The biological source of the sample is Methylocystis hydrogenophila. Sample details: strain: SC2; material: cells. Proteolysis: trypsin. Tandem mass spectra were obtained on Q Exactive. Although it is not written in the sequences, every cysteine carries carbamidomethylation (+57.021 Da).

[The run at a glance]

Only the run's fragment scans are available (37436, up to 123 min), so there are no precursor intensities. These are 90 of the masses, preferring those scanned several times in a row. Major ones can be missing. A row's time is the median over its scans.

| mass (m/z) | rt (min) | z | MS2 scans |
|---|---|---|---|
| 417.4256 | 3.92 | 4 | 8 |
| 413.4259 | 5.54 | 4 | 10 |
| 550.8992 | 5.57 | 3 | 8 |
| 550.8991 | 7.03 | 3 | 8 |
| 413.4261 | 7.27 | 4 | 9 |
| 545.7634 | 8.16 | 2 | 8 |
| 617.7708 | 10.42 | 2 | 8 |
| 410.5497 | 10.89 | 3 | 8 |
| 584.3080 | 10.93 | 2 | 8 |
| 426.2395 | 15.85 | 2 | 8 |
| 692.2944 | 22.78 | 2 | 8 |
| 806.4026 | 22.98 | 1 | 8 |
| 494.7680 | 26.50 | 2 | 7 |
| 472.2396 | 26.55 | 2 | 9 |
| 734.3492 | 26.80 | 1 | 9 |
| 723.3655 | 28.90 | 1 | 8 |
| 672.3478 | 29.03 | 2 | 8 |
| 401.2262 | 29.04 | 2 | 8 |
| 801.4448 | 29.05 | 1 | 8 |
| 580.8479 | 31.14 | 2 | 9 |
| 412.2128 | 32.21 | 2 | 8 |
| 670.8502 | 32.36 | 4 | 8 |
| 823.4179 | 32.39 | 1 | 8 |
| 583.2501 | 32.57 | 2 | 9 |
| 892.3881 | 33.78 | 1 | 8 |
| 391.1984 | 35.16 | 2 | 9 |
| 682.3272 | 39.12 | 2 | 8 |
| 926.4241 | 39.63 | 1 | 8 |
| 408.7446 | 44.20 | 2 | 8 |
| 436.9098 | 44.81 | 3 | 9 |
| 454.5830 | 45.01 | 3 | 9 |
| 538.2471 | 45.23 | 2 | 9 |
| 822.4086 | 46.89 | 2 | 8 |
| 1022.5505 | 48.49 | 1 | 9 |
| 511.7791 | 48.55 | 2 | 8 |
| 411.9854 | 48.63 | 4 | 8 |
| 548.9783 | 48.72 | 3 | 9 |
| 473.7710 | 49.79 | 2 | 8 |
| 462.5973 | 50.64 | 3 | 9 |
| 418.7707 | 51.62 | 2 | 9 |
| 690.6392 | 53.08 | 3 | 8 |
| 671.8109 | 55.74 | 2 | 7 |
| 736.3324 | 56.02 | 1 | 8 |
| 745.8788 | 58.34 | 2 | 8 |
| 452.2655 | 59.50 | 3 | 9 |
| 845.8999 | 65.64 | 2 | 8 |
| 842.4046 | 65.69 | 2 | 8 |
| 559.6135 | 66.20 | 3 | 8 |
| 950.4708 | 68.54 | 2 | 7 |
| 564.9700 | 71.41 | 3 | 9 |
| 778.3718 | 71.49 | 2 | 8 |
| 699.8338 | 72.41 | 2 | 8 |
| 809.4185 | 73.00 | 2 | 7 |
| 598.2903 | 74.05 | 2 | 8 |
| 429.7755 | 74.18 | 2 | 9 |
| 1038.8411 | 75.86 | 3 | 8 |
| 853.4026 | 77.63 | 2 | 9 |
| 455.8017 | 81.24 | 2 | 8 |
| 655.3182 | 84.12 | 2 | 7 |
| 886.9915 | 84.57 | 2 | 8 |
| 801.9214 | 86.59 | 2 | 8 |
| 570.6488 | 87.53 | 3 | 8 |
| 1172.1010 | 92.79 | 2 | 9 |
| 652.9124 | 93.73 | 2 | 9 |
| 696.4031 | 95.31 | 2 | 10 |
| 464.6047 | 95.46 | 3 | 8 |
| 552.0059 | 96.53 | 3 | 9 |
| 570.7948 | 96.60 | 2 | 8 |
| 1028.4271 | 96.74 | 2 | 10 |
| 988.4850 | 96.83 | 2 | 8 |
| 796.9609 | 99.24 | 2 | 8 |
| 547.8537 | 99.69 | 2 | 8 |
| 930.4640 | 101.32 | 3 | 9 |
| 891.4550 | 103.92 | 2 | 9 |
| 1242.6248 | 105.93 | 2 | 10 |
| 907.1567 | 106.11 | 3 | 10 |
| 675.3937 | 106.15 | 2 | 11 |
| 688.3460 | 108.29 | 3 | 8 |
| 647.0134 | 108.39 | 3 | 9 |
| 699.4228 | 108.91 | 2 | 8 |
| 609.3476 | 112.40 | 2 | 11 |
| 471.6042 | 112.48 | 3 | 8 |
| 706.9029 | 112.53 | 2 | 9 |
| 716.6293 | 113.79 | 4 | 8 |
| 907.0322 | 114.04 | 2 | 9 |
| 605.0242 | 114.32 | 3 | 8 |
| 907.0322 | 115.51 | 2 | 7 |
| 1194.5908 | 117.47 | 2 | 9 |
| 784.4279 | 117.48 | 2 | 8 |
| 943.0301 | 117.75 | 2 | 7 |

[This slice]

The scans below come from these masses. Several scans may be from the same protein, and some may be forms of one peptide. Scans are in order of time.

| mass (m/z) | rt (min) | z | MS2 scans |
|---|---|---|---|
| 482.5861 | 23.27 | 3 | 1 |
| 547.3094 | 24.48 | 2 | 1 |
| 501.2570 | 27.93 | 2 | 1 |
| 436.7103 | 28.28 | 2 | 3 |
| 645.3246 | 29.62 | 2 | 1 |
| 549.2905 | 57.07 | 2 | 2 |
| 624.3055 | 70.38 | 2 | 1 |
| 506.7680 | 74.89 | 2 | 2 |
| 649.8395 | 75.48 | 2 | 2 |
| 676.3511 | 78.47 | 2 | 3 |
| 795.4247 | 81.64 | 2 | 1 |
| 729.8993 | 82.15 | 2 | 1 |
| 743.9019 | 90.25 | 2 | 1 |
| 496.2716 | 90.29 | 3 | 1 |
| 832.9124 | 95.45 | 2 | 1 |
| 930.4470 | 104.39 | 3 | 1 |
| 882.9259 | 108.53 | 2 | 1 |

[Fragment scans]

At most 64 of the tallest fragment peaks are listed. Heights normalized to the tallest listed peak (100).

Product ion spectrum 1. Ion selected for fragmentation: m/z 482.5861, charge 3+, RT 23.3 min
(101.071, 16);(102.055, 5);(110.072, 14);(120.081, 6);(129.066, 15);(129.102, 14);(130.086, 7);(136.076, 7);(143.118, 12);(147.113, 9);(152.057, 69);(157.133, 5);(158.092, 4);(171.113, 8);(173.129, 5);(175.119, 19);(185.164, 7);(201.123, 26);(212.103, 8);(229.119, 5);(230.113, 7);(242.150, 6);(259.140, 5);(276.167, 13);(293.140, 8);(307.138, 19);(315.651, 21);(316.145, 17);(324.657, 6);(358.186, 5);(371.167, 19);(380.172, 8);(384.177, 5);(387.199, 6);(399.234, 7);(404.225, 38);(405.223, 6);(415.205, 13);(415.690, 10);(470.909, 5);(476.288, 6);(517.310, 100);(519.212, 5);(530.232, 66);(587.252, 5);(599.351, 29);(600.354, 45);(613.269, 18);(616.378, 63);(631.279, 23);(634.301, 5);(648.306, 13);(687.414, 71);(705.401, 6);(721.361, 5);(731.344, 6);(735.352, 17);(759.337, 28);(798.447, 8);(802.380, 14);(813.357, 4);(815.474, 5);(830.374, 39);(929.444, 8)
Candidate: RNSGDTQAVLQTR, probability 0.99
Fragment annotation:
(101.071, 16) = immonium Q;(102.055, 5) = none;(110.072, 14) = none;(120.081, 6) = none;(129.066, 15) = none;(129.102, 14) = none;(130.086, 7) = none;(136.076, 7) = none;(143.118, 12) = internal AV-CO;(147.113, 9) = none;(152.057, 69) = none;(157.133, 5) = none;(158.092, 4) = y1-NH3;(171.113, 8) = internal AV;(173.129, 5) = none;(175.119, 19) = y1;(185.164, 7) = none;(201.123, 26) = none;(212.103, 8) = internal TQ-H2O;(229.119, 5) = none;(230.113, 7) = internal TQ;(242.150, 6) = internal LQ;(259.140, 5) = y2-NH3;(276.167, 13) = y2;(293.140, 8) = none;(307.138, 19) = b6-H2O++;(315.651, 21) = none;(316.145, 17) = b6++;(324.657, 6) = none;(358.186, 5) = b3;(371.167, 19) = b7-H2O++;(380.172, 8) = b7++;(384.177, 5) = none;(387.199, 6) = y3-NH3;(399.234, 7) = y7-H2O++;(404.225, 38) = y3;(405.223, 6) = none;(415.205, 13) = b4;(415.690, 10) = b8++;(470.909, 5) = none;(476.288, 6) = none;(517.310, 100) = y4;(519.212, 5) = none;(530.232, 66) = b5;(587.252, 5) = none;(599.351, 29) = y5-NH3;(600.354, 45) = none;(613.269, 18) = b6-H2O;(616.378, 63) = y5;(631.279, 23) = b6;(634.301, 5) = none;(648.306, 13) = none;(687.414, 71) = y6;(705.401, 6) = none;(721.361, 5) = none;(731.344, 6) = a7;(735.352, 17) = none;(759.337, 28) = b7;(798.447, 8) = y7-NH3;(802.380, 14) = a8;(813.357, 4) = none;(815.474, 5) = y7;(830.374, 39) = b8;(929.444, 8) = b9

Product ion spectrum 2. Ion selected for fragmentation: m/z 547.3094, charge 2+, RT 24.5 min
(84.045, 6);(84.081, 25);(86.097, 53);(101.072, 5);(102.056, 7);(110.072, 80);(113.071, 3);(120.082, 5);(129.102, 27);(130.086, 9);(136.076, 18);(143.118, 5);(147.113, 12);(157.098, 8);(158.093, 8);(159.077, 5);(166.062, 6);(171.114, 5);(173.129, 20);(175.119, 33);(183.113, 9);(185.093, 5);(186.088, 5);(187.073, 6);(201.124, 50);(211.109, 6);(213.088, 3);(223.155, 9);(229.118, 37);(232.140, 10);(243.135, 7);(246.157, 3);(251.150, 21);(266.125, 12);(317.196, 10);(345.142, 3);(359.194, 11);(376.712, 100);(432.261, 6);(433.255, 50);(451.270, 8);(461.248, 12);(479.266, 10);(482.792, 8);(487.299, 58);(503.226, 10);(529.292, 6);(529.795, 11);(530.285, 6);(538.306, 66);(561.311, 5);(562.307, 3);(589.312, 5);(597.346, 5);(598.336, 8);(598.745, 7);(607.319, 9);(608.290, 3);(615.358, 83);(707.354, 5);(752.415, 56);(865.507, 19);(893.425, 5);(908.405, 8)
Candidate: EVLHQGIAAR, probability 0.99
Fragment annotation:
(84.045, 6) = immonium E-H2O;(84.081, 25) = none;(86.097, 53) = immonium L/I;(101.072, 5) = immonium Q;(102.056, 7) = a1;(110.072, 80) = immonium H;(113.071, 3) = none;(120.082, 5) = none;(129.102, 27) = none;(130.086, 9) = none;(136.076, 18) = none;(143.118, 5) = internal GI-CO;(147.113, 12) = none;(157.098, 8) = none;(158.093, 8) = y1-NH3;(159.077, 5) = none;(166.062, 6) = none;(171.114, 5) = internal GI;(173.129, 20) = none;(175.119, 33) = y1;(183.113, 9) = none;(185.093, 5) = none;(186.088, 5) = internal QG;(187.073, 6) = none;(201.124, 50) = a2;(211.109, 6) = b2-H2O;(213.088, 3) = none;(223.155, 9) = internal LH-CO;(229.118, 37) = b2;(232.140, 10) = none;(243.135, 7) = none;(246.157, 3) = y2;(251.150, 21) = internal LH;(266.125, 12) = internal HQ;(317.196, 10) = y3;(345.142, 3) = none;(359.194, 11) = none;(376.712, 100) = y7++;(432.261, 6) = none;(433.255, 50) = y8++;(451.270, 8) = a4;(461.248, 12) = b4-H2O;(479.266, 10) = b4;(482.792, 8) = y9++;(487.299, 58) = y5;(503.226, 10) = none;(529.292, 6) = none;(529.795, 11) = none;(530.285, 6) = none;(538.306, 66) = precursor-H2O++;(561.311, 5) = none;(562.307, 3) = none;(589.312, 5) = b5-H2O;(597.346, 5) = none;(598.336, 8) = y6-NH3;(598.745, 7) = none;(607.319, 9) = b5;(608.290, 3) = none;(615.358, 83) = y6;(707.354, 5) = none;(752.415, 56) = y7;(865.507, 19) = y8;(893.425, 5) = none;(908.405, 8) = none

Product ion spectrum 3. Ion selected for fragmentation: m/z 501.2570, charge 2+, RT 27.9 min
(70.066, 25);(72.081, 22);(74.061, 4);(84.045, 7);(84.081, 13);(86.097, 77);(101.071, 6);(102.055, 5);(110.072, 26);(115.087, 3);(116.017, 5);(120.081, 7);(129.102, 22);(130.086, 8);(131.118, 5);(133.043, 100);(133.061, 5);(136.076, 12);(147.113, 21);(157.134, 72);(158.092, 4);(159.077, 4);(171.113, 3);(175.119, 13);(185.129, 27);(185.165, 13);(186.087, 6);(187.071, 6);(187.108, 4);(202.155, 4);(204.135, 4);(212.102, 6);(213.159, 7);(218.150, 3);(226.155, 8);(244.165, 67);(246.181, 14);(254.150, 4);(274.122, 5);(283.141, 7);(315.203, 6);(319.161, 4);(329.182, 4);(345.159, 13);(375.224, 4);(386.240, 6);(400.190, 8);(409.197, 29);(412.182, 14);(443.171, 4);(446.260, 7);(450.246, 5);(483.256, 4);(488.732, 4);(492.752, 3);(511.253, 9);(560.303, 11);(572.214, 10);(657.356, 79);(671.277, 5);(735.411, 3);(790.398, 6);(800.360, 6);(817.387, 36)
Candidate: ALCPNAEVK, probability 0.99
Fragment annotation:
(70.066, 25) = immonium P;(72.081, 22) = immonium V;(74.061, 4) = none;(84.045, 7) = immonium E-H2O;(84.081, 13) = immonium K-NH3;(86.097, 77) = immonium L/I;(101.071, 6) = none;(102.055, 5) = immonium E;(110.072, 26) = none;(115.087, 3) = none;(116.017, 5) = none;(120.081, 7) = none;(129.102, 22) = y1-H2O;(130.086, 8) = y1-NH3;(131.118, 5) = none;(133.043, 100) = immonium C(cam);(133.061, 5) = none;(136.076, 12) = none;(147.113, 21) = y1;(157.134, 72) = a2;(158.092, 4) = internal NA-CO;(159.077, 4) = none;(171.113, 3) = none;(175.119, 13) = none;(185.129, 27) = b2;(185.165, 13) = none;(186.087, 6) = internal NA;(187.071, 6) = none;(187.108, 4) = none;(202.155, 4) = none;(204.135, 4) = none;(212.102, 6) = internal PN;(213.159, 7) = none;(218.150, 3) = none;(226.155, 8) = none;(244.165, 67) = none;(246.181, 14) = y2;(254.150, 4) = none;(274.122, 5) = internal LC;(283.141, 7) = internal PNA;(315.203, 6) = none;(319.161, 4) = none;(329.182, 4) = y6++;(345.159, 13) = b3;(375.224, 4) = y3;(386.240, 6) = none;(400.190, 8) = y7-H2O++;(409.197, 29) = y7++;(412.182, 14) = internal PNAE;(443.171, 4) = internal CPNA;(446.260, 7) = y4;(450.246, 5) = none;(483.256, 4) = none;(488.732, 4) = none;(492.752, 3) = none;(511.253, 9) = internal PNAEV;(560.303, 11) = y5;(572.214, 10) = none;(657.356, 79) = y6;(671.277, 5) = none;(735.411, 3) = none;(790.398, 6) = none;(800.360, 6) = y7-NH3;(817.387, 36) = y7

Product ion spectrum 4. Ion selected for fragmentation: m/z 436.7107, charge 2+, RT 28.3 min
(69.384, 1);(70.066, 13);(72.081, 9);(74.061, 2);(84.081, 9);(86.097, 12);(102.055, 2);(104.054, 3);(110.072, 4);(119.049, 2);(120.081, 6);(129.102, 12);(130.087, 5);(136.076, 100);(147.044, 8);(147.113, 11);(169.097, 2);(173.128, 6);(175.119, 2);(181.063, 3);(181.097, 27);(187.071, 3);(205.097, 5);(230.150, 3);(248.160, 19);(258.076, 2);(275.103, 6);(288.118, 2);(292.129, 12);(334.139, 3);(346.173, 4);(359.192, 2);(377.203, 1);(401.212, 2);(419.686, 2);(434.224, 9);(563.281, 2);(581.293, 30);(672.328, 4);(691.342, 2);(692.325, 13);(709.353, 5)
Candidate: YQFGETK, probability 0.99
Fragment annotation:
(69.384, 1) = none;(70.066, 13) = none;(72.081, 9) = none;(74.061, 2) = immonium T;(84.081, 9) = immonium K-NH3;(86.097, 12) = none;(102.055, 2) = immonium E;(104.054, 3) = none;(110.072, 4) = none;(119.049, 2) = none;(120.081, 6) = immonium F;(129.102, 12) = y1-H2O;(130.087, 5) = y1-NH3;(136.076, 100) = immonium Y;(147.044, 8) = none;(147.113, 11) = y1;(169.097, 2) = none;(173.128, 6) = none;(175.119, 2) = none;(181.063, 3) = none;(181.097, 27) = none;(187.071, 3) = internal GE;(205.097, 5) = internal FG;(230.150, 3) = y2-H2O;(248.160, 19) = y2;(258.076, 2) = none;(275.103, 6) = b2-NH3;(288.118, 2) = internal GET;(292.129, 12) = b2;(334.139, 3) = internal FGE;(346.173, 4) = y6-H2O++;(359.192, 2) = y3-H2O;(377.203, 1) = y3;(401.212, 2) = none;(419.686, 2) = none;(434.224, 9) = y4;(563.281, 2) = y5-H2O;(581.293, 30) = y5;(672.328, 4) = none;(691.342, 2) = y6-H2O;(692.325, 13) = y6-NH3;(709.353, 5) = y6

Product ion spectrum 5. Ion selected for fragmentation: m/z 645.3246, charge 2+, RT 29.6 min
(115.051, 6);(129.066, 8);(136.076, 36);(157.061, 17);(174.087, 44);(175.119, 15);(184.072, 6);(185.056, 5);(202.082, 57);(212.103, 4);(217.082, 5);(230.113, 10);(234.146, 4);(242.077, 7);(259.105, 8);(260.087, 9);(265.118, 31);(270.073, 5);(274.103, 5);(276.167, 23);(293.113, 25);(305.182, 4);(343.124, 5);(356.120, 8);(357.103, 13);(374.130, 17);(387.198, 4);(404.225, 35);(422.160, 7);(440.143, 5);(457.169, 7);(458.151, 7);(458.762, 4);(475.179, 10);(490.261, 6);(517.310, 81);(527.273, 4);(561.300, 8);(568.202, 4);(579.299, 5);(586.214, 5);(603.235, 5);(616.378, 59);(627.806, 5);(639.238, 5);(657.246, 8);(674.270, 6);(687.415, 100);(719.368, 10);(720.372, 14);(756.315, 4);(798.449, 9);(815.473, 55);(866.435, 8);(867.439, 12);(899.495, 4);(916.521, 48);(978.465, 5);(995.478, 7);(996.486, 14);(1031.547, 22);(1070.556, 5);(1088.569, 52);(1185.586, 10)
Compared with scan 1, this peptide measures about 156.10 Da lighter. Shared peaks include that scan's y1, y2, y3, y4, y5, y6 and y7. Shifted by that mass: that scan's b3 to 202.08 (b2 here), b4 to 259.11 (b3 here), b5 to 374.13 (b4 here), b6 to 475.18 (b5 here), b7 to 603.24 (b6 here).
Candidate: NSGDTQAVLQTR, probability 0.99
Fragment annotation:
(115.051, 6) = none;(129.066, 8) = none;(136.076, 36) = none;(157.061, 17) = none;(174.087, 44) = a2;(175.119, 15) = y1;(184.072, 6) = b2-H2O;(185.056, 5) = b2-NH3;(202.082, 57) = b2;(212.103, 4) = internal TQ-H2O;(217.082, 5) = internal DT;(230.113, 10) = internal TQ;(234.146, 4) = none;(242.077, 7) = b3-NH3;(259.105, 8) = b3;(260.087, 9) = internal SGD;(265.118, 31) = none;(270.073, 5) = none;(274.103, 5) = internal GDT;(276.167, 23) = y2;(293.113, 25) = none;(305.182, 4) = none;(343.124, 5) = none;(356.120, 8) = b4-H2O;(357.103, 13) = b4-NH3;(374.130, 17) = b4;(387.198, 4) = y3-NH3;(404.225, 35) = y3;(422.160, 7) = none;(440.143, 5) = none;(457.169, 7) = b5-H2O;(458.151, 7) = b5-NH3;(458.762, 4) = y8++;(475.179, 10) = b5;(490.261, 6) = none;(517.310, 81) = y4;(527.273, 4) = none;(561.300, 8) = none;(568.202, 4) = none;(579.299, 5) = y11-H2O++;(586.214, 5) = b6-NH3;(603.235, 5) = b6;(616.378, 59) = y5;(627.806, 5) = none;(639.238, 5) = none;(657.246, 8) = b7-NH3;(674.270, 6) = b7;(687.415, 100) = y6;(719.368, 10) = none;(720.372, 14) = none;(756.315, 4) = b8-NH3;(798.449, 9) = y7-NH3;(815.473, 55) = y7;(866.435, 8) = none;(867.439, 12) = none;(899.495, 4) = y8-NH3;(916.521, 48) = y8;(978.465, 5) = none;(995.478, 7) = none;(996.486, 14) = none;(1031.547, 22) = y9;(1070.556, 5) = y10-H2O;(1088.569, 52) = y10;(1185.586, 10) = none
Probably co-isolated: YEEFGTAGQASK [z=2] - 234.15: y2 | 293.11: b2 | 305.18: y3 | 490.26: y5 | 561.30: y6 | 719.37: y8 | 866.44: y9 | 995.48: y10

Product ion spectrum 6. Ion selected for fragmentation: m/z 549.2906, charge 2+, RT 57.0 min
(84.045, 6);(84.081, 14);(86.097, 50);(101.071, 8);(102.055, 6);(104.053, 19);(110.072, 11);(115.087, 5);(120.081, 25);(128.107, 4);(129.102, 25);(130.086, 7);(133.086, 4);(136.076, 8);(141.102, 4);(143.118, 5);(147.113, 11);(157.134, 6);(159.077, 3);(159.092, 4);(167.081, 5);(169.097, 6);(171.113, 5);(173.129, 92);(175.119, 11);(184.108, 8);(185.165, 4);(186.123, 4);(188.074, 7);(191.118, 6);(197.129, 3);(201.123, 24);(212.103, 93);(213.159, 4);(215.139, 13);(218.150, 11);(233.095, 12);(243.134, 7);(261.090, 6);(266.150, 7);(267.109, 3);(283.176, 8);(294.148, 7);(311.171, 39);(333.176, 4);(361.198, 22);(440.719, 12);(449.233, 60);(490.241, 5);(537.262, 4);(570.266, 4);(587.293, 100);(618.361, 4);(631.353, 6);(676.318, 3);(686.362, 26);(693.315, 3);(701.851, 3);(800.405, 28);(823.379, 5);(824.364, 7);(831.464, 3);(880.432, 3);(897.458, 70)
Candidate: TVPNVPEWR, probability 0.99
Fragment annotation:
(84.045, 6) = immonium E-H2O;(84.081, 14) = none;(86.097, 50) = none;(101.071, 8) = none;(102.055, 6) = immonium E;(104.053, 19) = none;(110.072, 11) = none;(115.087, 5) = none;(120.081, 25) = none;(128.107, 4) = none;(129.102, 25) = none;(130.086, 7) = none;(133.086, 4) = none;(136.076, 8) = none;(141.102, 4) = none;(143.118, 5) = none;(147.113, 11) = none;(157.134, 6) = none;(159.077, 3) = none;(159.092, 4) = immonium W;(167.081, 5) = none;(169.097, 6) = none;(171.113, 5) = none;(173.129, 92) = a2;(175.119, 11) = y1;(184.108, 8) = internal PN-CO;(185.165, 4) = none;(186.123, 4) = none;(188.074, 7) = none;(191.118, 6) = none;(197.129, 3) = internal VP;(201.123, 24) = b2;(212.103, 93) = internal PN;(213.159, 4) = none;(215.139, 13) = none;(218.150, 11) = none;(233.095, 12) = none;(243.134, 7) = none;(261.090, 6) = none;(266.150, 7) = none;(267.109, 3) = none;(283.176, 8) = none;(294.148, 7) = y4++;(311.171, 39) = internal VPN;(333.176, 4) = none;(361.198, 22) = y2;(440.719, 12) = y7-NH3++;(449.233, 60) = y7++;(490.241, 5) = y3;(537.262, 4) = none;(570.266, 4) = y4-NH3;(587.293, 100) = y4;(618.361, 4) = none;(631.353, 6) = none;(676.318, 3) = none;(686.362, 26) = y5;(693.315, 3) = none;(701.851, 3) = none;(800.405, 28) = y6;(823.379, 5) = none;(824.364, 7) = none;(831.464, 3) = none;(880.432, 3) = y7-NH3;(897.458, 70) = y7

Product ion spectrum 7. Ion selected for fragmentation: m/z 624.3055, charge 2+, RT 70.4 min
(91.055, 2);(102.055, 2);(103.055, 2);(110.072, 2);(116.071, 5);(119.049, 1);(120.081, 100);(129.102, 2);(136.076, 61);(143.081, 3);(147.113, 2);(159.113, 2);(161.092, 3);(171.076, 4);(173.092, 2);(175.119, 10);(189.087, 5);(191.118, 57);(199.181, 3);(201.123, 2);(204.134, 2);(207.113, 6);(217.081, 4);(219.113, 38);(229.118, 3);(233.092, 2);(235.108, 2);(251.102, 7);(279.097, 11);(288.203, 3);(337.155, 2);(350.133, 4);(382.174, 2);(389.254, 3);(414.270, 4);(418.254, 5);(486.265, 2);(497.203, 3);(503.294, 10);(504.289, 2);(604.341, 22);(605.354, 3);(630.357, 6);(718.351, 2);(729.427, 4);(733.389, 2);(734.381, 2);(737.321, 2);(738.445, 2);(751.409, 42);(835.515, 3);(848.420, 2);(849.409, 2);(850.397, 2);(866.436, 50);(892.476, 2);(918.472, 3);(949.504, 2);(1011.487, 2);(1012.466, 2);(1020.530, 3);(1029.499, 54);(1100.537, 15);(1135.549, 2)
Candidate: FAYDFTNTIR, probability 0.99
Fragment annotation:
(91.055, 2) = none;(102.055, 2) = none;(103.055, 2) = none;(110.072, 2) = none;(116.071, 5) = none;(119.049, 1) = none;(120.081, 100) = immonium F;(129.102, 2) = none;(136.076, 61) = immonium Y;(143.081, 3) = none;(147.113, 2) = none;(159.113, 2) = none;(161.092, 3) = none;(171.076, 4) = none;(173.092, 2) = none;(175.119, 10) = y1;(189.087, 5) = none;(191.118, 57) = a2;(199.181, 3) = none;(201.123, 2) = none;(204.134, 2) = none;(207.113, 6) = internal AY-CO;(217.081, 4) = none;(219.113, 38) = b2;(229.118, 3) = none;(233.092, 2) = none;(235.108, 2) = internal AY;(251.102, 7) = internal YD-CO;(279.097, 11) = internal YD;(288.203, 3) = y2;(337.155, 2) = none;(350.133, 4) = internal AYD;(382.174, 2) = b3;(389.254, 3) = y3;(414.270, 4) = none;(418.254, 5) = none;(486.265, 2) = y4-NH3;(497.203, 3) = b4;(503.294, 10) = y4;(504.289, 2) = none;(604.341, 22) = y5;(605.354, 3) = none;(630.357, 6) = none;(718.351, 2) = none;(729.427, 4) = none;(733.389, 2) = none;(734.381, 2) = y6-NH3;(737.321, 2) = none;(738.445, 2) = none;(751.409, 42) = y6;(835.515, 3) = none;(848.420, 2) = y7-H2O;(849.409, 2) = y7-NH3;(850.397, 2) = none;(866.436, 50) = y7;(892.476, 2) = none;(918.472, 3) = none;(949.504, 2) = none;(1011.487, 2) = y8-H2O;(1012.466, 2) = y8-NH3;(1020.530, 3) = none;(1029.499, 54) = y8;(1100.537, 15) = y9;(1135.549, 2) = none

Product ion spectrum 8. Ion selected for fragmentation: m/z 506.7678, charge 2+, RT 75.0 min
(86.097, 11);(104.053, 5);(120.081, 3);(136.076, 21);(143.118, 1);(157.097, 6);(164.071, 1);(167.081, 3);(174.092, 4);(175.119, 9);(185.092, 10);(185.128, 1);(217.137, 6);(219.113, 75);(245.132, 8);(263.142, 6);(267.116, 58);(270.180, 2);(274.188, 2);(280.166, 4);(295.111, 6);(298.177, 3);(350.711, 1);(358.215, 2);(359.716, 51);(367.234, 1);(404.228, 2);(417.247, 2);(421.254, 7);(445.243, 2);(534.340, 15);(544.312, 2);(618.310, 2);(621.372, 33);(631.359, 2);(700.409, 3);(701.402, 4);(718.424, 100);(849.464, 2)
Candidate: YMPSLFVR, probability 0.99
Fragment annotation:
(86.097, 11) = immonium L/I;(104.053, 5) = immonium M;(120.081, 3) = immonium F;(136.076, 21) = immonium Y;(143.118, 1) = none;(157.097, 6) = internal PS-CO;(164.071, 1) = none;(167.081, 3) = internal PS-H2O;(174.092, 4) = none;(175.119, 9) = y1;(185.092, 10) = internal PS;(185.128, 1) = none;(217.137, 6) = none;(219.113, 75) = none;(245.132, 8) = none;(263.142, 6) = none;(267.116, 58) = a2;(270.180, 2) = none;(274.188, 2) = y2;(280.166, 4) = internal PSL-H2O;(295.111, 6) = b2;(298.177, 3) = internal PSL;(350.711, 1) = y6-H2O++;(358.215, 2) = none;(359.716, 51) = y6++;(367.234, 1) = none;(404.228, 2) = y3-NH3;(417.247, 2) = none;(421.254, 7) = y3;(445.243, 2) = internal PSLF;(534.340, 15) = y4;(544.312, 2) = internal PSLFV;(618.310, 2) = none;(621.372, 33) = y5;(631.359, 2) = none;(700.409, 3) = y6-H2O;(701.402, 4) = y6-NH3;(718.424, 100) = y6;(849.464, 2) = y7

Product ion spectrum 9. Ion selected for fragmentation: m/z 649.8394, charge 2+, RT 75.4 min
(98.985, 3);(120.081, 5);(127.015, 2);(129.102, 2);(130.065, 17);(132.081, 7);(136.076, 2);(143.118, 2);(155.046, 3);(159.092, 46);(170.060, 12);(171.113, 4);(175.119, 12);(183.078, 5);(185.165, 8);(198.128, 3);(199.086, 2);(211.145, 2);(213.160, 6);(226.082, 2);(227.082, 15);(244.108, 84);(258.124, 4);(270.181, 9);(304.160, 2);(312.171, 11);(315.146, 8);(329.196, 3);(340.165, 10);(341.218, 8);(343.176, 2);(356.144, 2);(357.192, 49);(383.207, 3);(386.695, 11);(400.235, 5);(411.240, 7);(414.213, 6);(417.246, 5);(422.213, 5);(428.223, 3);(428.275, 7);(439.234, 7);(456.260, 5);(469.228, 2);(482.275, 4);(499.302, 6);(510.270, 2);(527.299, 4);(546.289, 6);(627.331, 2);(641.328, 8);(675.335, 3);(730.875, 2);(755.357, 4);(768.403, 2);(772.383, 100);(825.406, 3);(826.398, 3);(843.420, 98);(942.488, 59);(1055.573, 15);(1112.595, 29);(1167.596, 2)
Candidate: WGLVAPEEIER, probability 0.99
Fragment annotation:
(98.985, 3) = none;(120.081, 5) = none;(127.015, 2) = none;(129.102, 2) = none;(130.065, 17) = none;(132.081, 7) = none;(136.076, 2) = none;(143.118, 2) = internal GL-CO;(155.046, 3) = none;(159.092, 46) = immonium W;(170.060, 12) = none;(171.113, 4) = internal GL;(175.119, 12) = y1;(183.078, 5) = none;(185.165, 8) = internal LV-CO;(198.128, 3) = none;(199.086, 2) = none;(211.145, 2) = none;(213.160, 6) = internal LV;(226.082, 2) = none;(227.082, 15) = none;(244.108, 84) = b2;(258.124, 4) = none;(270.181, 9) = internal GLV;(304.160, 2) = y2;(312.171, 11) = none;(315.146, 8) = none;(329.196, 3) = a3;(340.165, 10) = none;(341.218, 8) = internal GLVA;(343.176, 2) = none;(356.144, 2) = internal PEE;(357.192, 49) = b3;(383.207, 3) = none;(386.695, 11) = y6++;(400.235, 5) = none;(411.240, 7) = none;(414.213, 6) = none;(417.246, 5) = y3;(422.213, 5) = y7++;(428.223, 3) = none;(428.275, 7) = none;(439.234, 7) = none;(456.260, 5) = b4;(469.228, 2) = internal PEEI;(482.275, 4) = none;(499.302, 6) = a5;(510.270, 2) = none;(527.299, 4) = b5;(546.289, 6) = y4;(627.331, 2) = none;(641.328, 8) = precursor-NH3++;(675.335, 3) = y5;(730.875, 2) = none;(755.357, 4) = y6-NH3;(768.403, 2) = none;(772.383, 100) = y6;(825.406, 3) = y7-H2O;(826.398, 3) = y7-NH3;(843.420, 98) = y7;(942.488, 59) = y8;(1055.573, 15) = y9;(1112.595, 29) = y10;(1167.596, 2) = none

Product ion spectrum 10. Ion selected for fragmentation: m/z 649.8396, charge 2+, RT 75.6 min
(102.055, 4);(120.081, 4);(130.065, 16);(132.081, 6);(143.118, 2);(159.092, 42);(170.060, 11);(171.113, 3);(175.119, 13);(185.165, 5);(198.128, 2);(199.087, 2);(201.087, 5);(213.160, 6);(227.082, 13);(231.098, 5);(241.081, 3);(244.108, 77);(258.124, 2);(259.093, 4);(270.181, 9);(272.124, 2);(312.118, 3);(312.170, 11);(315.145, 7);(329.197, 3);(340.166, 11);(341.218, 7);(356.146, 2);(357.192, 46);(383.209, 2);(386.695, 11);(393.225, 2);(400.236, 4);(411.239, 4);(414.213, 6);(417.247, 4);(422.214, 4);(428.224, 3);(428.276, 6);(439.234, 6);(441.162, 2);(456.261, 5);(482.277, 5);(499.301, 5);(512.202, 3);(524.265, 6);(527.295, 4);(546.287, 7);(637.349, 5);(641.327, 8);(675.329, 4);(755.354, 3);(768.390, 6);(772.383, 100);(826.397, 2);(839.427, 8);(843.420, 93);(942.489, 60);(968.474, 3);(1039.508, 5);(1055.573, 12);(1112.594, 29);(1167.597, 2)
Same precursor as scan 9 and at about the same time. The peaks in common include scan 9's y5, y6, y6++, y7, y7++, y8, y9 and y10.
Candidate: WGLVAPEEIER, probability 0.99
Fragment annotation:
(102.055, 4) = immonium E;(120.081, 4) = none;(130.065, 16) = none;(132.081, 6) = none;(143.118, 2) = internal GL-CO;(159.092, 42) = immonium W;(170.060, 11) = none;(171.113, 3) = internal GL;(175.119, 13) = y1;(185.165, 5) = internal LV-CO;(198.128, 2) = none;(199.087, 2) = none;(201.087, 5) = none;(213.160, 6) = internal LV;(227.082, 13) = none;(231.098, 5) = none;(241.081, 3) = none;(244.108, 77) = b2;(258.124, 2) = none;(259.093, 4) = none;(270.181, 9) = internal GLV;(272.124, 2) = none;(312.118, 3) = none;(312.170, 11) = none;(315.145, 7) = none;(329.197, 3) = a3;(340.166, 11) = none;(341.218, 7) = internal GLVA;(356.146, 2) = internal PEE;(357.192, 46) = b3;(383.209, 2) = none;(386.695, 11) = y6++;(393.225, 2) = none;(400.236, 4) = none;(411.239, 4) = none;(414.213, 6) = none;(417.247, 4) = y3;(422.214, 4) = y7++;(428.224, 3) = none;(428.276, 6) = none;(439.234, 6) = none;(441.162, 2) = none;(456.261, 5) = b4;(482.277, 5) = none;(499.301, 5) = a5;(512.202, 3) = none;(524.265, 6) = none;(527.295, 4) = b5;(546.287, 7) = y4;(637.349, 5) = none;(641.327, 8) = precursor-NH3++;(675.329, 4) = y5;(755.354, 3) = y6-NH3;(768.390, 6) = none;(772.383, 100) = y6;(826.397, 2) = y7-NH3;(839.427, 8) = none;(843.420, 93) = y7;(942.489, 60) = y8;(968.474, 3) = none;(1039.508, 5) = none;(1055.573, 12) = y9;(1112.594, 29) = y10;(1167.597, 2) = none
Probably co-isolated: EEAEAMIMFAR [z=2] - 259.09: b2 | 393.23: y3 | 524.27: y4 | 637.35: y5 | 768.39: y6 | 839.43: y7 | 968.47: y8 | 1039.51: y9

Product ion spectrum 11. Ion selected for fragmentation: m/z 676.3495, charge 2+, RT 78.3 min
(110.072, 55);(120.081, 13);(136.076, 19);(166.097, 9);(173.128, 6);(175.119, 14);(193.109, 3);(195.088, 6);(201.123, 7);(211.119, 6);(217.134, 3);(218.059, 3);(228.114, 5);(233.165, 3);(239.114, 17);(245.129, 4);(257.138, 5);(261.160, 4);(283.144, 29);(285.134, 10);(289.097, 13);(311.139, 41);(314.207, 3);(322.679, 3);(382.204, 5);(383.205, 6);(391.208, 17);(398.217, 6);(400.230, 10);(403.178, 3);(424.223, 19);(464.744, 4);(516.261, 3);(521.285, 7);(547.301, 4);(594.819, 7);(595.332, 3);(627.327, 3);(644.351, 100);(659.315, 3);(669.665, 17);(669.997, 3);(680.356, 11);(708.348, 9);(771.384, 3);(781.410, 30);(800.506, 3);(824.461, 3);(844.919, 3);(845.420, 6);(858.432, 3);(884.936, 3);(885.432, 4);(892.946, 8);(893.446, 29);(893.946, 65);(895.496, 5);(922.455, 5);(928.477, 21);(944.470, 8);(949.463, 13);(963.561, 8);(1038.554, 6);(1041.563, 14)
Candidate: YFLFHPFPQR, probability 0.99
Fragment annotation:
(110.072, 55) = immonium H;(120.081, 13) = immonium F;(136.076, 19) = immonium Y;(166.097, 9) = none;(173.128, 6) = none;(175.119, 14) = y1;(193.109, 3) = none;(195.088, 6) = none;(201.123, 7) = none;(211.119, 6) = none;(217.134, 3) = internal PF-CO;(218.059, 3) = none;(228.114, 5) = none;(233.165, 3) = internal FL-CO;(239.114, 17) = none;(245.129, 4) = internal PF;(257.138, 5) = internal FH-CO;(261.160, 4) = internal FL;(283.144, 29) = a2;(285.134, 10) = internal FH;(289.097, 13) = none;(311.139, 41) = b2;(314.207, 3) = none;(322.679, 3) = y5++;(382.204, 5) = none;(383.205, 6) = y3-NH3;(391.208, 17) = y6++;(398.217, 6) = internal LFH;(400.230, 10) = y3;(403.178, 3) = none;(424.223, 19) = b3;(464.744, 4) = y7++;(516.261, 3) = b8-H2O++;(521.285, 7) = y8++;(547.301, 4) = y4;(594.819, 7) = y9++;(595.332, 3) = none;(627.327, 3) = y5-NH3;(644.351, 100) = y5;(659.315, 3) = none;(669.665, 17) = none;(669.997, 3) = none;(680.356, 11) = a5;(708.348, 9) = b5;(771.384, 3) = none;(781.410, 30) = y6;(800.506, 3) = none;(824.461, 3) = none;(844.919, 3) = none;(845.420, 6) = none;(858.432, 3) = none;(884.936, 3) = none;(885.432, 4) = none;(892.946, 8) = none;(893.446, 29) = none;(893.946, 65) = none;(895.496, 5) = none;(922.455, 5) = none;(928.477, 21) = y7;(944.470, 8) = none;(949.463, 13) = none;(963.561, 8) = none;(1038.554, 6) = none;(1041.563, 14) = y8

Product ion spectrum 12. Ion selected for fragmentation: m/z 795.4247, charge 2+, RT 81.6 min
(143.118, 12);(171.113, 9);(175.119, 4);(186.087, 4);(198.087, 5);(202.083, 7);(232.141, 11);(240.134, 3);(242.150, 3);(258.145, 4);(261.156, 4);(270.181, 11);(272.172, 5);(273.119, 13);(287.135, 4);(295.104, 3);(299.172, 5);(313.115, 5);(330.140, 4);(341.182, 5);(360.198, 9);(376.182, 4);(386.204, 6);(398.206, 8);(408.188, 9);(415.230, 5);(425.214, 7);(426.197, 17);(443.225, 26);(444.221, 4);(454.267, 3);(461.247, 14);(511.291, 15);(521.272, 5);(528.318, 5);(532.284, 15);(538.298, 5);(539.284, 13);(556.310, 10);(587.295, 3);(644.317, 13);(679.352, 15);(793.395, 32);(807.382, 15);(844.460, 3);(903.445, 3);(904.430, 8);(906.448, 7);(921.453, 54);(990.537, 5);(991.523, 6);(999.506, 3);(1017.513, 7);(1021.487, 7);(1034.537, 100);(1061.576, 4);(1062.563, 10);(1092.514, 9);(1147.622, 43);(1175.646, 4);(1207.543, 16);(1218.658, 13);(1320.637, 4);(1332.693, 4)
Candidate: GLSNAILQNFATQGR, probability 0.99
Fragment annotation:
(143.118, 12) = a2;(171.113, 9) = b2;(175.119, 4) = y1;(186.087, 4) = internal NA;(198.087, 5) = none;(202.083, 7) = internal SN;(232.141, 11) = y2;(240.134, 3) = b3-H2O;(242.150, 3) = internal LQ;(258.145, 4) = b3;(261.156, 4) = none;(270.181, 11) = none;(272.172, 5) = none;(273.119, 13) = internal SNA;(287.135, 4) = internal TQG;(295.104, 3) = none;(299.172, 5) = internal NAI;(313.115, 5) = none;(330.140, 4) = none;(341.182, 5) = none;(360.198, 9) = y3;(376.182, 4) = none;(386.204, 6) = internal LSNA;(398.206, 8) = none;(408.188, 9) = none;(415.230, 5) = a5;(425.214, 7) = b5-H2O;(426.197, 17) = b5-NH3;(443.225, 26) = b5;(444.221, 4) = y4-NH3;(454.267, 3) = none;(461.247, 14) = y4;(511.291, 15) = none;(521.272, 5) = none;(528.318, 5) = a6;(532.284, 15) = y5;(538.298, 5) = b6-H2O;(539.284, 13) = b6-NH3;(556.310, 10) = b6;(587.295, 3) = none;(644.317, 13) = none;(679.352, 15) = y6;(793.395, 32) = y7;(807.382, 15) = none;(844.460, 3) = none;(903.445, 3) = y8-H2O;(904.430, 8) = y8-NH3;(906.448, 7) = none;(921.453, 54) = y8;(990.537, 5) = none;(991.523, 6) = none;(999.506, 3) = none;(1017.513, 7) = y9-NH3;(1021.487, 7) = none;(1034.537, 100) = y9;(1061.576, 4) = none;(1062.563, 10) = none;(1092.514, 9) = none;(1147.622, 43) = y10;(1175.646, 4) = none;(1207.543, 16) = none;(1218.658, 13) = y11;(1320.637, 4) = none;(1332.693, 4) = y12

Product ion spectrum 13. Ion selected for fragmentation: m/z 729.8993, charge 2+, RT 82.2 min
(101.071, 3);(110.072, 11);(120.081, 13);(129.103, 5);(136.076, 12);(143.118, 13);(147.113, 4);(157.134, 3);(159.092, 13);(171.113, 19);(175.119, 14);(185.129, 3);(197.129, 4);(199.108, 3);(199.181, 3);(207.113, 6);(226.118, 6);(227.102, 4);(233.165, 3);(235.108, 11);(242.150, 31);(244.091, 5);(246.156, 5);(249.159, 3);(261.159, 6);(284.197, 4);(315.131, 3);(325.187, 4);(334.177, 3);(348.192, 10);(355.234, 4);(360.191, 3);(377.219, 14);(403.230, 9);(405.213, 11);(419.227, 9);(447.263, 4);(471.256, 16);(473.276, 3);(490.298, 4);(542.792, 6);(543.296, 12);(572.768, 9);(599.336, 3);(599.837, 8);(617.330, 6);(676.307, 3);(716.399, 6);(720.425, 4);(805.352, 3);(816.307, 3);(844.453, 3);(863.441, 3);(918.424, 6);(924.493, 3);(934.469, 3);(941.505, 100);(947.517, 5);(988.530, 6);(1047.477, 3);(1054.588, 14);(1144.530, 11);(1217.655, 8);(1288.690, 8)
Candidate: AVAYLPQVVDIDR, probability 0.99
Fragment annotation:
(101.071, 3) = immonium Q;(110.072, 11) = none;(120.081, 13) = none;(129.103, 5) = none;(136.076, 12) = immonium Y;(143.118, 13) = a2;(147.113, 4) = none;(157.134, 3) = none;(159.092, 13) = none;(171.113, 19) = b2;(175.119, 14) = y1;(185.129, 3) = none;(197.129, 4) = none;(199.108, 3) = none;(199.181, 3) = none;(207.113, 6) = internal AY-CO;(226.118, 6) = internal PQ;(227.102, 4) = none;(233.165, 3) = none;(235.108, 11) = internal AY;(242.150, 31) = b3;(244.091, 5) = none;(246.156, 5) = none;(249.159, 3) = none;(261.159, 6) = none;(284.197, 4) = none;(315.131, 3) = none;(325.187, 4) = internal PQV;(334.177, 3) = internal VAY;(348.192, 10) = internal AYL;(355.234, 4) = none;(360.191, 3) = none;(377.219, 14) = a4;(403.230, 9) = y3;(405.213, 11) = b4;(419.227, 9) = none;(447.263, 4) = internal VAYL;(471.256, 16) = y8++;(473.276, 3) = none;(490.298, 4) = none;(542.792, 6) = none;(543.296, 12) = none;(572.768, 9) = none;(599.336, 3) = none;(599.837, 8) = none;(617.330, 6) = y5;(676.307, 3) = none;(716.399, 6) = y6;(720.425, 4) = none;(805.352, 3) = none;(816.307, 3) = none;(844.453, 3) = y7;(863.441, 3) = none;(918.424, 6) = none;(924.493, 3) = none;(934.469, 3) = none;(941.505, 100) = y8;(947.517, 5) = none;(988.530, 6) = none;(1047.477, 3) = none;(1054.588, 14) = y9;(1144.530, 11) = none;(1217.655, 8) = y10;(1288.690, 8) = y11

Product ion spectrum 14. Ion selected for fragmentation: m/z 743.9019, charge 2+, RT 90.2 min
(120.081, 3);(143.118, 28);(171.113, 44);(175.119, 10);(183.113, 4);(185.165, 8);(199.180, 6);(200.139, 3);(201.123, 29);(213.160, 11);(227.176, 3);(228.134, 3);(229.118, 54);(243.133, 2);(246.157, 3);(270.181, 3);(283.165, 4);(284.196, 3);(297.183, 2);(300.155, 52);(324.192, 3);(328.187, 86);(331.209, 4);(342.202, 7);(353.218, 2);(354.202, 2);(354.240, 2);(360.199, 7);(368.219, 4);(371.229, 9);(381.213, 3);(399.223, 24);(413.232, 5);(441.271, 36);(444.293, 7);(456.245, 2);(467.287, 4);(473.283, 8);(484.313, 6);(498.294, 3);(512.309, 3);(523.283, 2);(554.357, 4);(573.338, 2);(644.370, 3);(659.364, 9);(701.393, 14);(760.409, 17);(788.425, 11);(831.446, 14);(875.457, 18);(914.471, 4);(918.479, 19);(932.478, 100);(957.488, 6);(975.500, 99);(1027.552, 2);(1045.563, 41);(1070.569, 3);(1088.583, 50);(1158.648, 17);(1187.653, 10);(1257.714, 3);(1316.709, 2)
Candidate: GLEVLGSATWLNAR, probability 0.99
Fragment annotation:
(120.081, 3) = none;(143.118, 28) = a2;(171.113, 44) = b2;(175.119, 10) = y1;(183.113, 4) = none;(185.165, 8) = internal VL-CO;(199.180, 6) = none;(200.139, 3) = internal LN-CO;(201.123, 29) = none;(213.160, 11) = internal VL;(227.176, 3) = none;(228.134, 3) = internal LN;(229.118, 54) = none;(243.133, 2) = internal LE;(246.157, 3) = y2;(270.181, 3) = internal VLG;(283.165, 4) = none;(284.196, 3) = none;(297.183, 2) = none;(300.155, 52) = b3;(324.192, 3) = internal LEV-H2O;(328.187, 86) = none;(331.209, 4) = none;(342.202, 7) = internal LEV;(353.218, 2) = none;(354.202, 2) = none;(354.240, 2) = none;(360.199, 7) = y3;(368.219, 4) = none;(371.229, 9) = a4;(381.213, 3) = b4-H2O;(399.223, 24) = b4;(413.232, 5) = none;(441.271, 36) = none;(444.293, 7) = none;(456.245, 2) = none;(467.287, 4) = none;(473.283, 8) = y4;(484.313, 6) = a5;(498.294, 3) = none;(512.309, 3) = b5;(523.283, 2) = none;(554.357, 4) = none;(573.338, 2) = none;(644.370, 3) = none;(659.364, 9) = y5;(701.393, 14) = none;(760.409, 17) = y6;(788.425, 11) = none;(831.446, 14) = y7;(875.457, 18) = none;(914.471, 4) = none;(918.479, 19) = y8;(932.478, 100) = none;(957.488, 6) = y9-H2O;(975.500, 99) = y9;(1027.552, 2) = none;(1045.563, 41) = none;(1070.569, 3) = y10-H2O;(1088.583, 50) = y10;(1158.648, 17) = none;(1187.653, 10) = y11;(1257.714, 3) = none;(1316.709, 2) = none
Probably co-isolated: DIVLIGSSGAELGVR [z=2] - 229.12: b2 | 328.19: b3 | 331.21: y3 | 441.27: b4 | 444.29: y4 | 554.36: b5 | 573.34: y5 | 644.37: y6 | 701.39: y7 | 788.43: y8 | 875.46: y9 | 932.48: y10 | 1045.56: y11 | 1158.65: y12 | 1257.71: y13

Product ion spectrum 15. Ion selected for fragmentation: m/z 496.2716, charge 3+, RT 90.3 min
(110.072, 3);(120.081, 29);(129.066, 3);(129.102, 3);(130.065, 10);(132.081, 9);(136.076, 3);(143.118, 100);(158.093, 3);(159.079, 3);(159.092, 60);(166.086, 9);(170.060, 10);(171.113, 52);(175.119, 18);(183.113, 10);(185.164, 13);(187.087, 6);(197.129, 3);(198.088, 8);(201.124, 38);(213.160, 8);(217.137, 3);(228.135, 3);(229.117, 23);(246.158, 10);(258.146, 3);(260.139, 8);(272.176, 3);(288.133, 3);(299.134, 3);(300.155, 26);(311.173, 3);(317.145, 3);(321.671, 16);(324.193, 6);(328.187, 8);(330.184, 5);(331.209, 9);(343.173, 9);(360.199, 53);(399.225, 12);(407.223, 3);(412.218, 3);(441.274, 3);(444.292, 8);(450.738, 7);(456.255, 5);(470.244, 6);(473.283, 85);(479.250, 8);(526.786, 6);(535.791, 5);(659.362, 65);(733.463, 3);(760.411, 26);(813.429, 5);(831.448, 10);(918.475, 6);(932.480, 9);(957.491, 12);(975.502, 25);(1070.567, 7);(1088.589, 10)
The same neutral mass as scan 14, in a different charge state and at about the same time. Shared peaks include scan 14's y3, y4, y5, y6, y7, y8, y9 and y10.
Candidate: GLEVLGSATWLNAR, probability 0.99
Fragment annotation:
(110.072, 3) = none;(120.081, 29) = none;(129.066, 3) = none;(129.102, 3) = none;(130.065, 10) = none;(132.081, 9) = none;(136.076, 3) = none;(143.118, 100) = a2;(158.093, 3) = y1-NH3;(159.079, 3) = none;(159.092, 60) = immonium W;(166.086, 9) = none;(170.060, 10) = none;(171.113, 52) = b2;(175.119, 18) = y1;(183.113, 10) = none;(185.164, 13) = internal VL-CO;(187.087, 6) = none;(197.129, 3) = none;(198.088, 8) = none;(201.124, 38) = internal EV-CO;(213.160, 8) = internal VL;(217.137, 3) = none;(228.135, 3) = internal LN;(229.117, 23) = internal EV;(246.158, 10) = y2;(258.146, 3) = internal LGS;(260.139, 8) = internal TW-CO;(272.176, 3) = none;(288.133, 3) = internal TW;(299.134, 3) = none;(300.155, 26) = b3;(311.173, 3) = none;(317.145, 3) = internal GSAT;(321.671, 16) = y5-NH3++;(324.193, 6) = none;(328.187, 8) = none;(330.184, 5) = y5++;(331.209, 9) = none;(343.173, 9) = y3-NH3;(360.199, 53) = y3;(399.225, 12) = b4;(407.223, 3) = y7-H2O++;(412.218, 3) = none;(441.274, 3) = none;(444.292, 8) = none;(450.738, 7) = y8-H2O++;(456.255, 5) = y4-NH3;(470.244, 6) = none;(473.283, 85) = y4;(479.250, 8) = y9-H2O++;(526.786, 6) = none;(535.791, 5) = y10-H2O++;(659.362, 65) = y5;(733.463, 3) = none;(760.411, 26) = y6;(813.429, 5) = y7-H2O;(831.448, 10) = y7;(918.475, 6) = y8;(932.480, 9) = none;(957.491, 12) = y9-H2O;(975.502, 25) = y9;(1070.567, 7) = y10-H2O;(1088.589, 10) = y10

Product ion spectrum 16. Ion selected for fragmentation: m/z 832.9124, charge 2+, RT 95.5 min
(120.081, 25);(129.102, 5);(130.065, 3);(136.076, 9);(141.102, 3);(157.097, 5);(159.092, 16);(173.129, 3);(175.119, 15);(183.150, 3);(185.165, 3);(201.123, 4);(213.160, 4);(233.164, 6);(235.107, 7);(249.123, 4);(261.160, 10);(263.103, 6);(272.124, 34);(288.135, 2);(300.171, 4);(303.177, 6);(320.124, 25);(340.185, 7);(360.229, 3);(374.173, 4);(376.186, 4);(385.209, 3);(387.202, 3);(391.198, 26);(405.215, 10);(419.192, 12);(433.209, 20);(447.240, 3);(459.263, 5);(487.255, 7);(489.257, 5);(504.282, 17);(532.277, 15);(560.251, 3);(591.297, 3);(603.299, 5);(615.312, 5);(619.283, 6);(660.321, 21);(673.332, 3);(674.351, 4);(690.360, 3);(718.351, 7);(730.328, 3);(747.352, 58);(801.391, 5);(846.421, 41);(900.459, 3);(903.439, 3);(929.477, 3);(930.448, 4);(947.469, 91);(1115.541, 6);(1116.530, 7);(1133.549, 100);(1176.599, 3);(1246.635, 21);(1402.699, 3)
Candidate: VGDFLWTVSGNWQR, probability 0.99
Fragment annotation:
(120.081, 25) = immonium F;(129.102, 5) = a2;(130.065, 3) = none;(136.076, 9) = none;(141.102, 3) = none;(157.097, 5) = b2;(159.092, 16) = immonium W;(173.129, 3) = internal TV-CO;(175.119, 15) = y1;(183.150, 3) = none;(185.165, 3) = none;(201.123, 4) = internal TV;(213.160, 4) = none;(233.164, 6) = internal FL-CO;(235.107, 7) = internal DF-CO;(249.123, 4) = none;(261.160, 10) = internal FL;(263.103, 6) = internal DF;(272.124, 34) = b3;(288.135, 2) = internal WT;(300.171, 4) = internal LW;(303.177, 6) = y2;(320.124, 25) = internal GDF;(340.185, 7) = none;(360.229, 3) = none;(374.173, 4) = none;(376.186, 4) = internal DFL;(385.209, 3) = none;(387.202, 3) = internal WTV;(391.198, 26) = a4;(405.215, 10) = none;(419.192, 12) = b4;(433.209, 20) = internal GDFL;(447.240, 3) = internal FLW;(459.263, 5) = none;(487.255, 7) = none;(489.257, 5) = y3;(504.282, 17) = a5;(532.277, 15) = b5;(560.251, 3) = none;(591.297, 3) = none;(603.299, 5) = y4;(615.312, 5) = y10-NH3++;(619.283, 6) = none;(660.321, 21) = y5;(673.332, 3) = none;(674.351, 4) = none;(690.360, 3) = a6;(718.351, 7) = b6;(730.328, 3) = y6-NH3;(747.352, 58) = y6;(801.391, 5) = b7-H2O;(846.421, 41) = y7;(900.459, 3) = b8-H2O;(903.439, 3) = none;(929.477, 3) = none;(930.448, 4) = y8-NH3;(947.469, 91) = y8;(1115.541, 6) = y9-H2O;(1116.530, 7) = y9-NH3;(1133.549, 100) = y9;(1176.599, 3) = none;(1246.635, 21) = y10;(1402.699, 3) = none

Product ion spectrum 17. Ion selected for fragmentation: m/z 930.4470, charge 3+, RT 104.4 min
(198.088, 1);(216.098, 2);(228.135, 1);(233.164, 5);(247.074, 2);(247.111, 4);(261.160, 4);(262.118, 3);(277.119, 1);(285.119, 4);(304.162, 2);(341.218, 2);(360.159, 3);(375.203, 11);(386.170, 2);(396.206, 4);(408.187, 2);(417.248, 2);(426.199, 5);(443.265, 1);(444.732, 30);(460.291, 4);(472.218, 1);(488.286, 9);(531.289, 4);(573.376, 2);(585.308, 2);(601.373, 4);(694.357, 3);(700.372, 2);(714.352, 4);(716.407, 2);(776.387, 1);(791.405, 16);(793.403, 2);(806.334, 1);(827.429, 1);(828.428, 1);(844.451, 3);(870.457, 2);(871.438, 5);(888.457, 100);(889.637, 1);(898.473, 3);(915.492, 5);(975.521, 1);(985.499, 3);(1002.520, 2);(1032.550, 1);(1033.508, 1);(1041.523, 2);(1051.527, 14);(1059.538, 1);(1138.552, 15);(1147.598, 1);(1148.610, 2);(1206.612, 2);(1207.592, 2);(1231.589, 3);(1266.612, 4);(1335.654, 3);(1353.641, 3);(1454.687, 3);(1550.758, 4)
Candidate: LFNLLDQASGFETSQSYPPYNIER, probability 0.99
Fragment annotation:
(198.088, 1) = internal SQ-H2O;(216.098, 2) = internal SQ;(228.135, 1) = internal NL;(233.164, 5) = a2;(247.074, 2) = none;(247.111, 4) = none;(261.160, 4) = b2;(262.118, 3) = internal FN;(277.119, 1) = internal FE;(285.119, 4) = none;(304.162, 2) = y2;(341.218, 2) = internal NLL;(360.159, 3) = none;(375.203, 11) = b3;(386.170, 2) = none;(396.206, 4) = y6++;(408.187, 2) = none;(417.248, 2) = y3;(426.199, 5) = none;(443.265, 1) = none;(444.732, 30) = y7++;(460.291, 4) = a4;(472.218, 1) = internal PPYN;(488.286, 9) = b4;(531.289, 4) = y4;(573.376, 2) = a5;(585.308, 2) = none;(601.373, 4) = b5;(694.357, 3) = y5;(700.372, 2) = none;(714.352, 4) = none;(716.407, 2) = none;(776.387, 1) = none;(791.405, 16) = y6;(793.403, 2) = none;(806.334, 1) = none;(827.429, 1) = b7-NH3;(828.428, 1) = b7-NH3 iso1;(844.451, 3) = b7;(870.457, 2) = y7-H2O;(871.438, 5) = y7-NH3;(888.457, 100) = y7;(889.637, 1) = none;(898.473, 3) = b8-NH3;(915.492, 5) = b8;(975.521, 1) = none;(985.499, 3) = b9-NH3;(1002.520, 2) = b9;(1032.550, 1) = none;(1033.508, 1) = y8-H2O;(1041.523, 2) = none;(1051.527, 14) = y8;(1059.538, 1) = b10;(1138.552, 15) = y9;(1147.598, 1) = none;(1148.610, 2) = none;(1206.612, 2) = b11;(1207.592, 2) = none;(1231.589, 3) = none;(1266.612, 4) = y10;(1335.654, 3) = b12;(1353.641, 3) = y11;(1454.687, 3) = y12;(1550.758, 4) = none

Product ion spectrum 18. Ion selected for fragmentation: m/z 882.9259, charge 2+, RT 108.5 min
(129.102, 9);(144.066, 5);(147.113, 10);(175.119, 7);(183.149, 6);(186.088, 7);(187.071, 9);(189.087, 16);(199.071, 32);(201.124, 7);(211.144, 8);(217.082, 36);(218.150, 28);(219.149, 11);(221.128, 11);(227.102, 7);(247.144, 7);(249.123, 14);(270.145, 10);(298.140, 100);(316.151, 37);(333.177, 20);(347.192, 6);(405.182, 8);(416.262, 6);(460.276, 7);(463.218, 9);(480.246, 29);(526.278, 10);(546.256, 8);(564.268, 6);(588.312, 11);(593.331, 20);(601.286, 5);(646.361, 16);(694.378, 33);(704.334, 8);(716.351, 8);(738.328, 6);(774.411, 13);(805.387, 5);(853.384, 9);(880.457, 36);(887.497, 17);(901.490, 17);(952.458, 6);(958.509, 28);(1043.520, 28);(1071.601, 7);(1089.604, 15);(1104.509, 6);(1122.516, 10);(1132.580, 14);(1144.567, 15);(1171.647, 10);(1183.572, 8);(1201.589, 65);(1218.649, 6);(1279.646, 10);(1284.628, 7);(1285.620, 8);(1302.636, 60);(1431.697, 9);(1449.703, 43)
Candidate: DTVFTGTYWTLFDAK, probability 0.99
Fragment annotation:
(129.102, 9) = y1-H2O;(144.066, 5) = none;(147.113, 10) = y1;(175.119, 7) = none;(183.149, 6) = none;(186.088, 7) = none;(187.071, 9) = none;(189.087, 16) = a2;(199.071, 32) = b2-H2O;(201.124, 7) = y2-NH3;(211.144, 8) = none;(217.082, 36) = b2;(218.150, 28) = y2;(219.149, 11) = internal VF-CO;(221.128, 11) = internal FT-CO;(227.102, 7) = none;(247.144, 7) = internal VF;(249.123, 14) = internal FT;(270.145, 10) = none;(298.140, 100) = b3-H2O;(316.151, 37) = b3;(333.177, 20) = y3;(347.192, 6) = none;(405.182, 8) = none;(416.262, 6) = none;(460.276, 7) = none;(463.218, 9) = b4;(480.246, 29) = y4;(526.278, 10) = none;(546.256, 8) = b5-H2O;(564.268, 6) = b5;(588.312, 11) = none;(593.331, 20) = y5;(601.286, 5) = none;(646.361, 16) = none;(694.378, 33) = y6;(704.334, 8) = none;(716.351, 8) = y12-H2O++;(738.328, 6) = none;(774.411, 13) = none;(805.387, 5) = none;(853.384, 9) = none;(880.457, 36) = y7;(887.497, 17) = none;(901.490, 17) = none;(952.458, 6) = none;(958.509, 28) = none;(1043.520, 28) = y8;(1071.601, 7) = none;(1089.604, 15) = none;(1104.509, 6) = none;(1122.516, 10) = none;(1132.580, 14) = none;(1144.567, 15) = y9;(1171.647, 10) = none;(1183.572, 8) = y10-H2O;(1201.589, 65) = y10;(1218.649, 6) = none;(1279.646, 10) = none;(1284.628, 7) = y11-H2O;(1285.620, 8) = b11;(1302.636, 60) = y11;(1431.697, 9) = y12-H2O;(1449.703, 43) = y12
Probably co-isolated: EGLGQFGSGWVWLEAK [z=2] - 187.07: b2 | 347.19: y3 | 460.28: y4 | 646.36: y5 | 1132.58: y10 | 1279.65: y11

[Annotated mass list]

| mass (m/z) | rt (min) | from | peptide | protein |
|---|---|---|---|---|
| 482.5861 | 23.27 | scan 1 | RNSGDTQAVLQTR | TonB-dependent receptor (A0ABX6EM50) |
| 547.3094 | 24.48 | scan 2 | EVLHQGIAAR | Hsp20 family protein (A0ABX6EN77) |
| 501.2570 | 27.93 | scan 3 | ALCPNAEVK | DUF2865 domain-containing protein (A0ABX6EGJ7) |
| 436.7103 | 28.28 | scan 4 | YQFGETK | TonB-dependent receptor (A0ABX6EM50) |
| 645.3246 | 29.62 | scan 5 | NSGDTQAVLQTR | TonB-dependent receptor (A0ABX6EM50) |
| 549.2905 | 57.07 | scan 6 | TVPNVPEWR | TonB-dependent receptor (A0ABX6EM50) |
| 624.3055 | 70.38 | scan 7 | FAYDFTNTIR | TonB-dependent receptor (A0ABX6EM50) |
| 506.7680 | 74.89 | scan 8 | YMPSLFVR | TonB-dependent receptor (A0ABX6EM50) |
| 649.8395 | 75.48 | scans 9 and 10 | WGLVAPEEIER | TonB-dependent receptor (A0ABX6EM50) |
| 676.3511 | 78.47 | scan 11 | YFLFHPFPQR | TonB-dependent receptor (A0ABX6EM50) |
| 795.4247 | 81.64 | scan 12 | GLSNAILQNFATQGR | TonB-dependent receptor (A0ABX6EM50) |
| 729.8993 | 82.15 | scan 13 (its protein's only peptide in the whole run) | AVAYLPQVVDIDR | Metal ABC transporter ATP-binding protein (A0A3G8M556) (rests on one peptide) |
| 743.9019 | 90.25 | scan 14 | GLEVLGSATWLNAR | TonB-dependent receptor (A0ABX6EM50) |
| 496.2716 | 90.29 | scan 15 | GLEVLGSATWLNAR | TonB-dependent receptor (A0ABX6EM50) |
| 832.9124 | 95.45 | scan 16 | VGDFLWTVSGNWQR | TonB-dependent receptor (A0ABX6EM50) |
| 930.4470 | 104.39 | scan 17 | LFNLLDQASGFETSQSYPPYNIER | Hsp20 family protein (A0ABX6EN77) |
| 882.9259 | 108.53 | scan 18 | DTVFTGTYWTLFDAK | TonB-dependent receptor (A0ABX6EM50) |

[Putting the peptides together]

- Scans 1, 4, 5, 6, 7, 8, 9, 10, 11, 12, 14, 15, 16 and 18: 12 peptides of TonB-dependent receptor (F7D13_11040, A0ABX6EM50, Methylocystis rosea). These scans cover residues 120-127, 129-141, 175-185, 251-264, 314-323, 359-373, 430-444, 694-707, 733-741, 815-824 and 832-838 of its 866 residues.
- Scans 2 and 17: 2 peptides of Hsp20 family protein (F7D13_15550, A0ABX6EN77, Methylocystis rosea). These scans cover residues 19-42 and 87-96 of its 154 residues.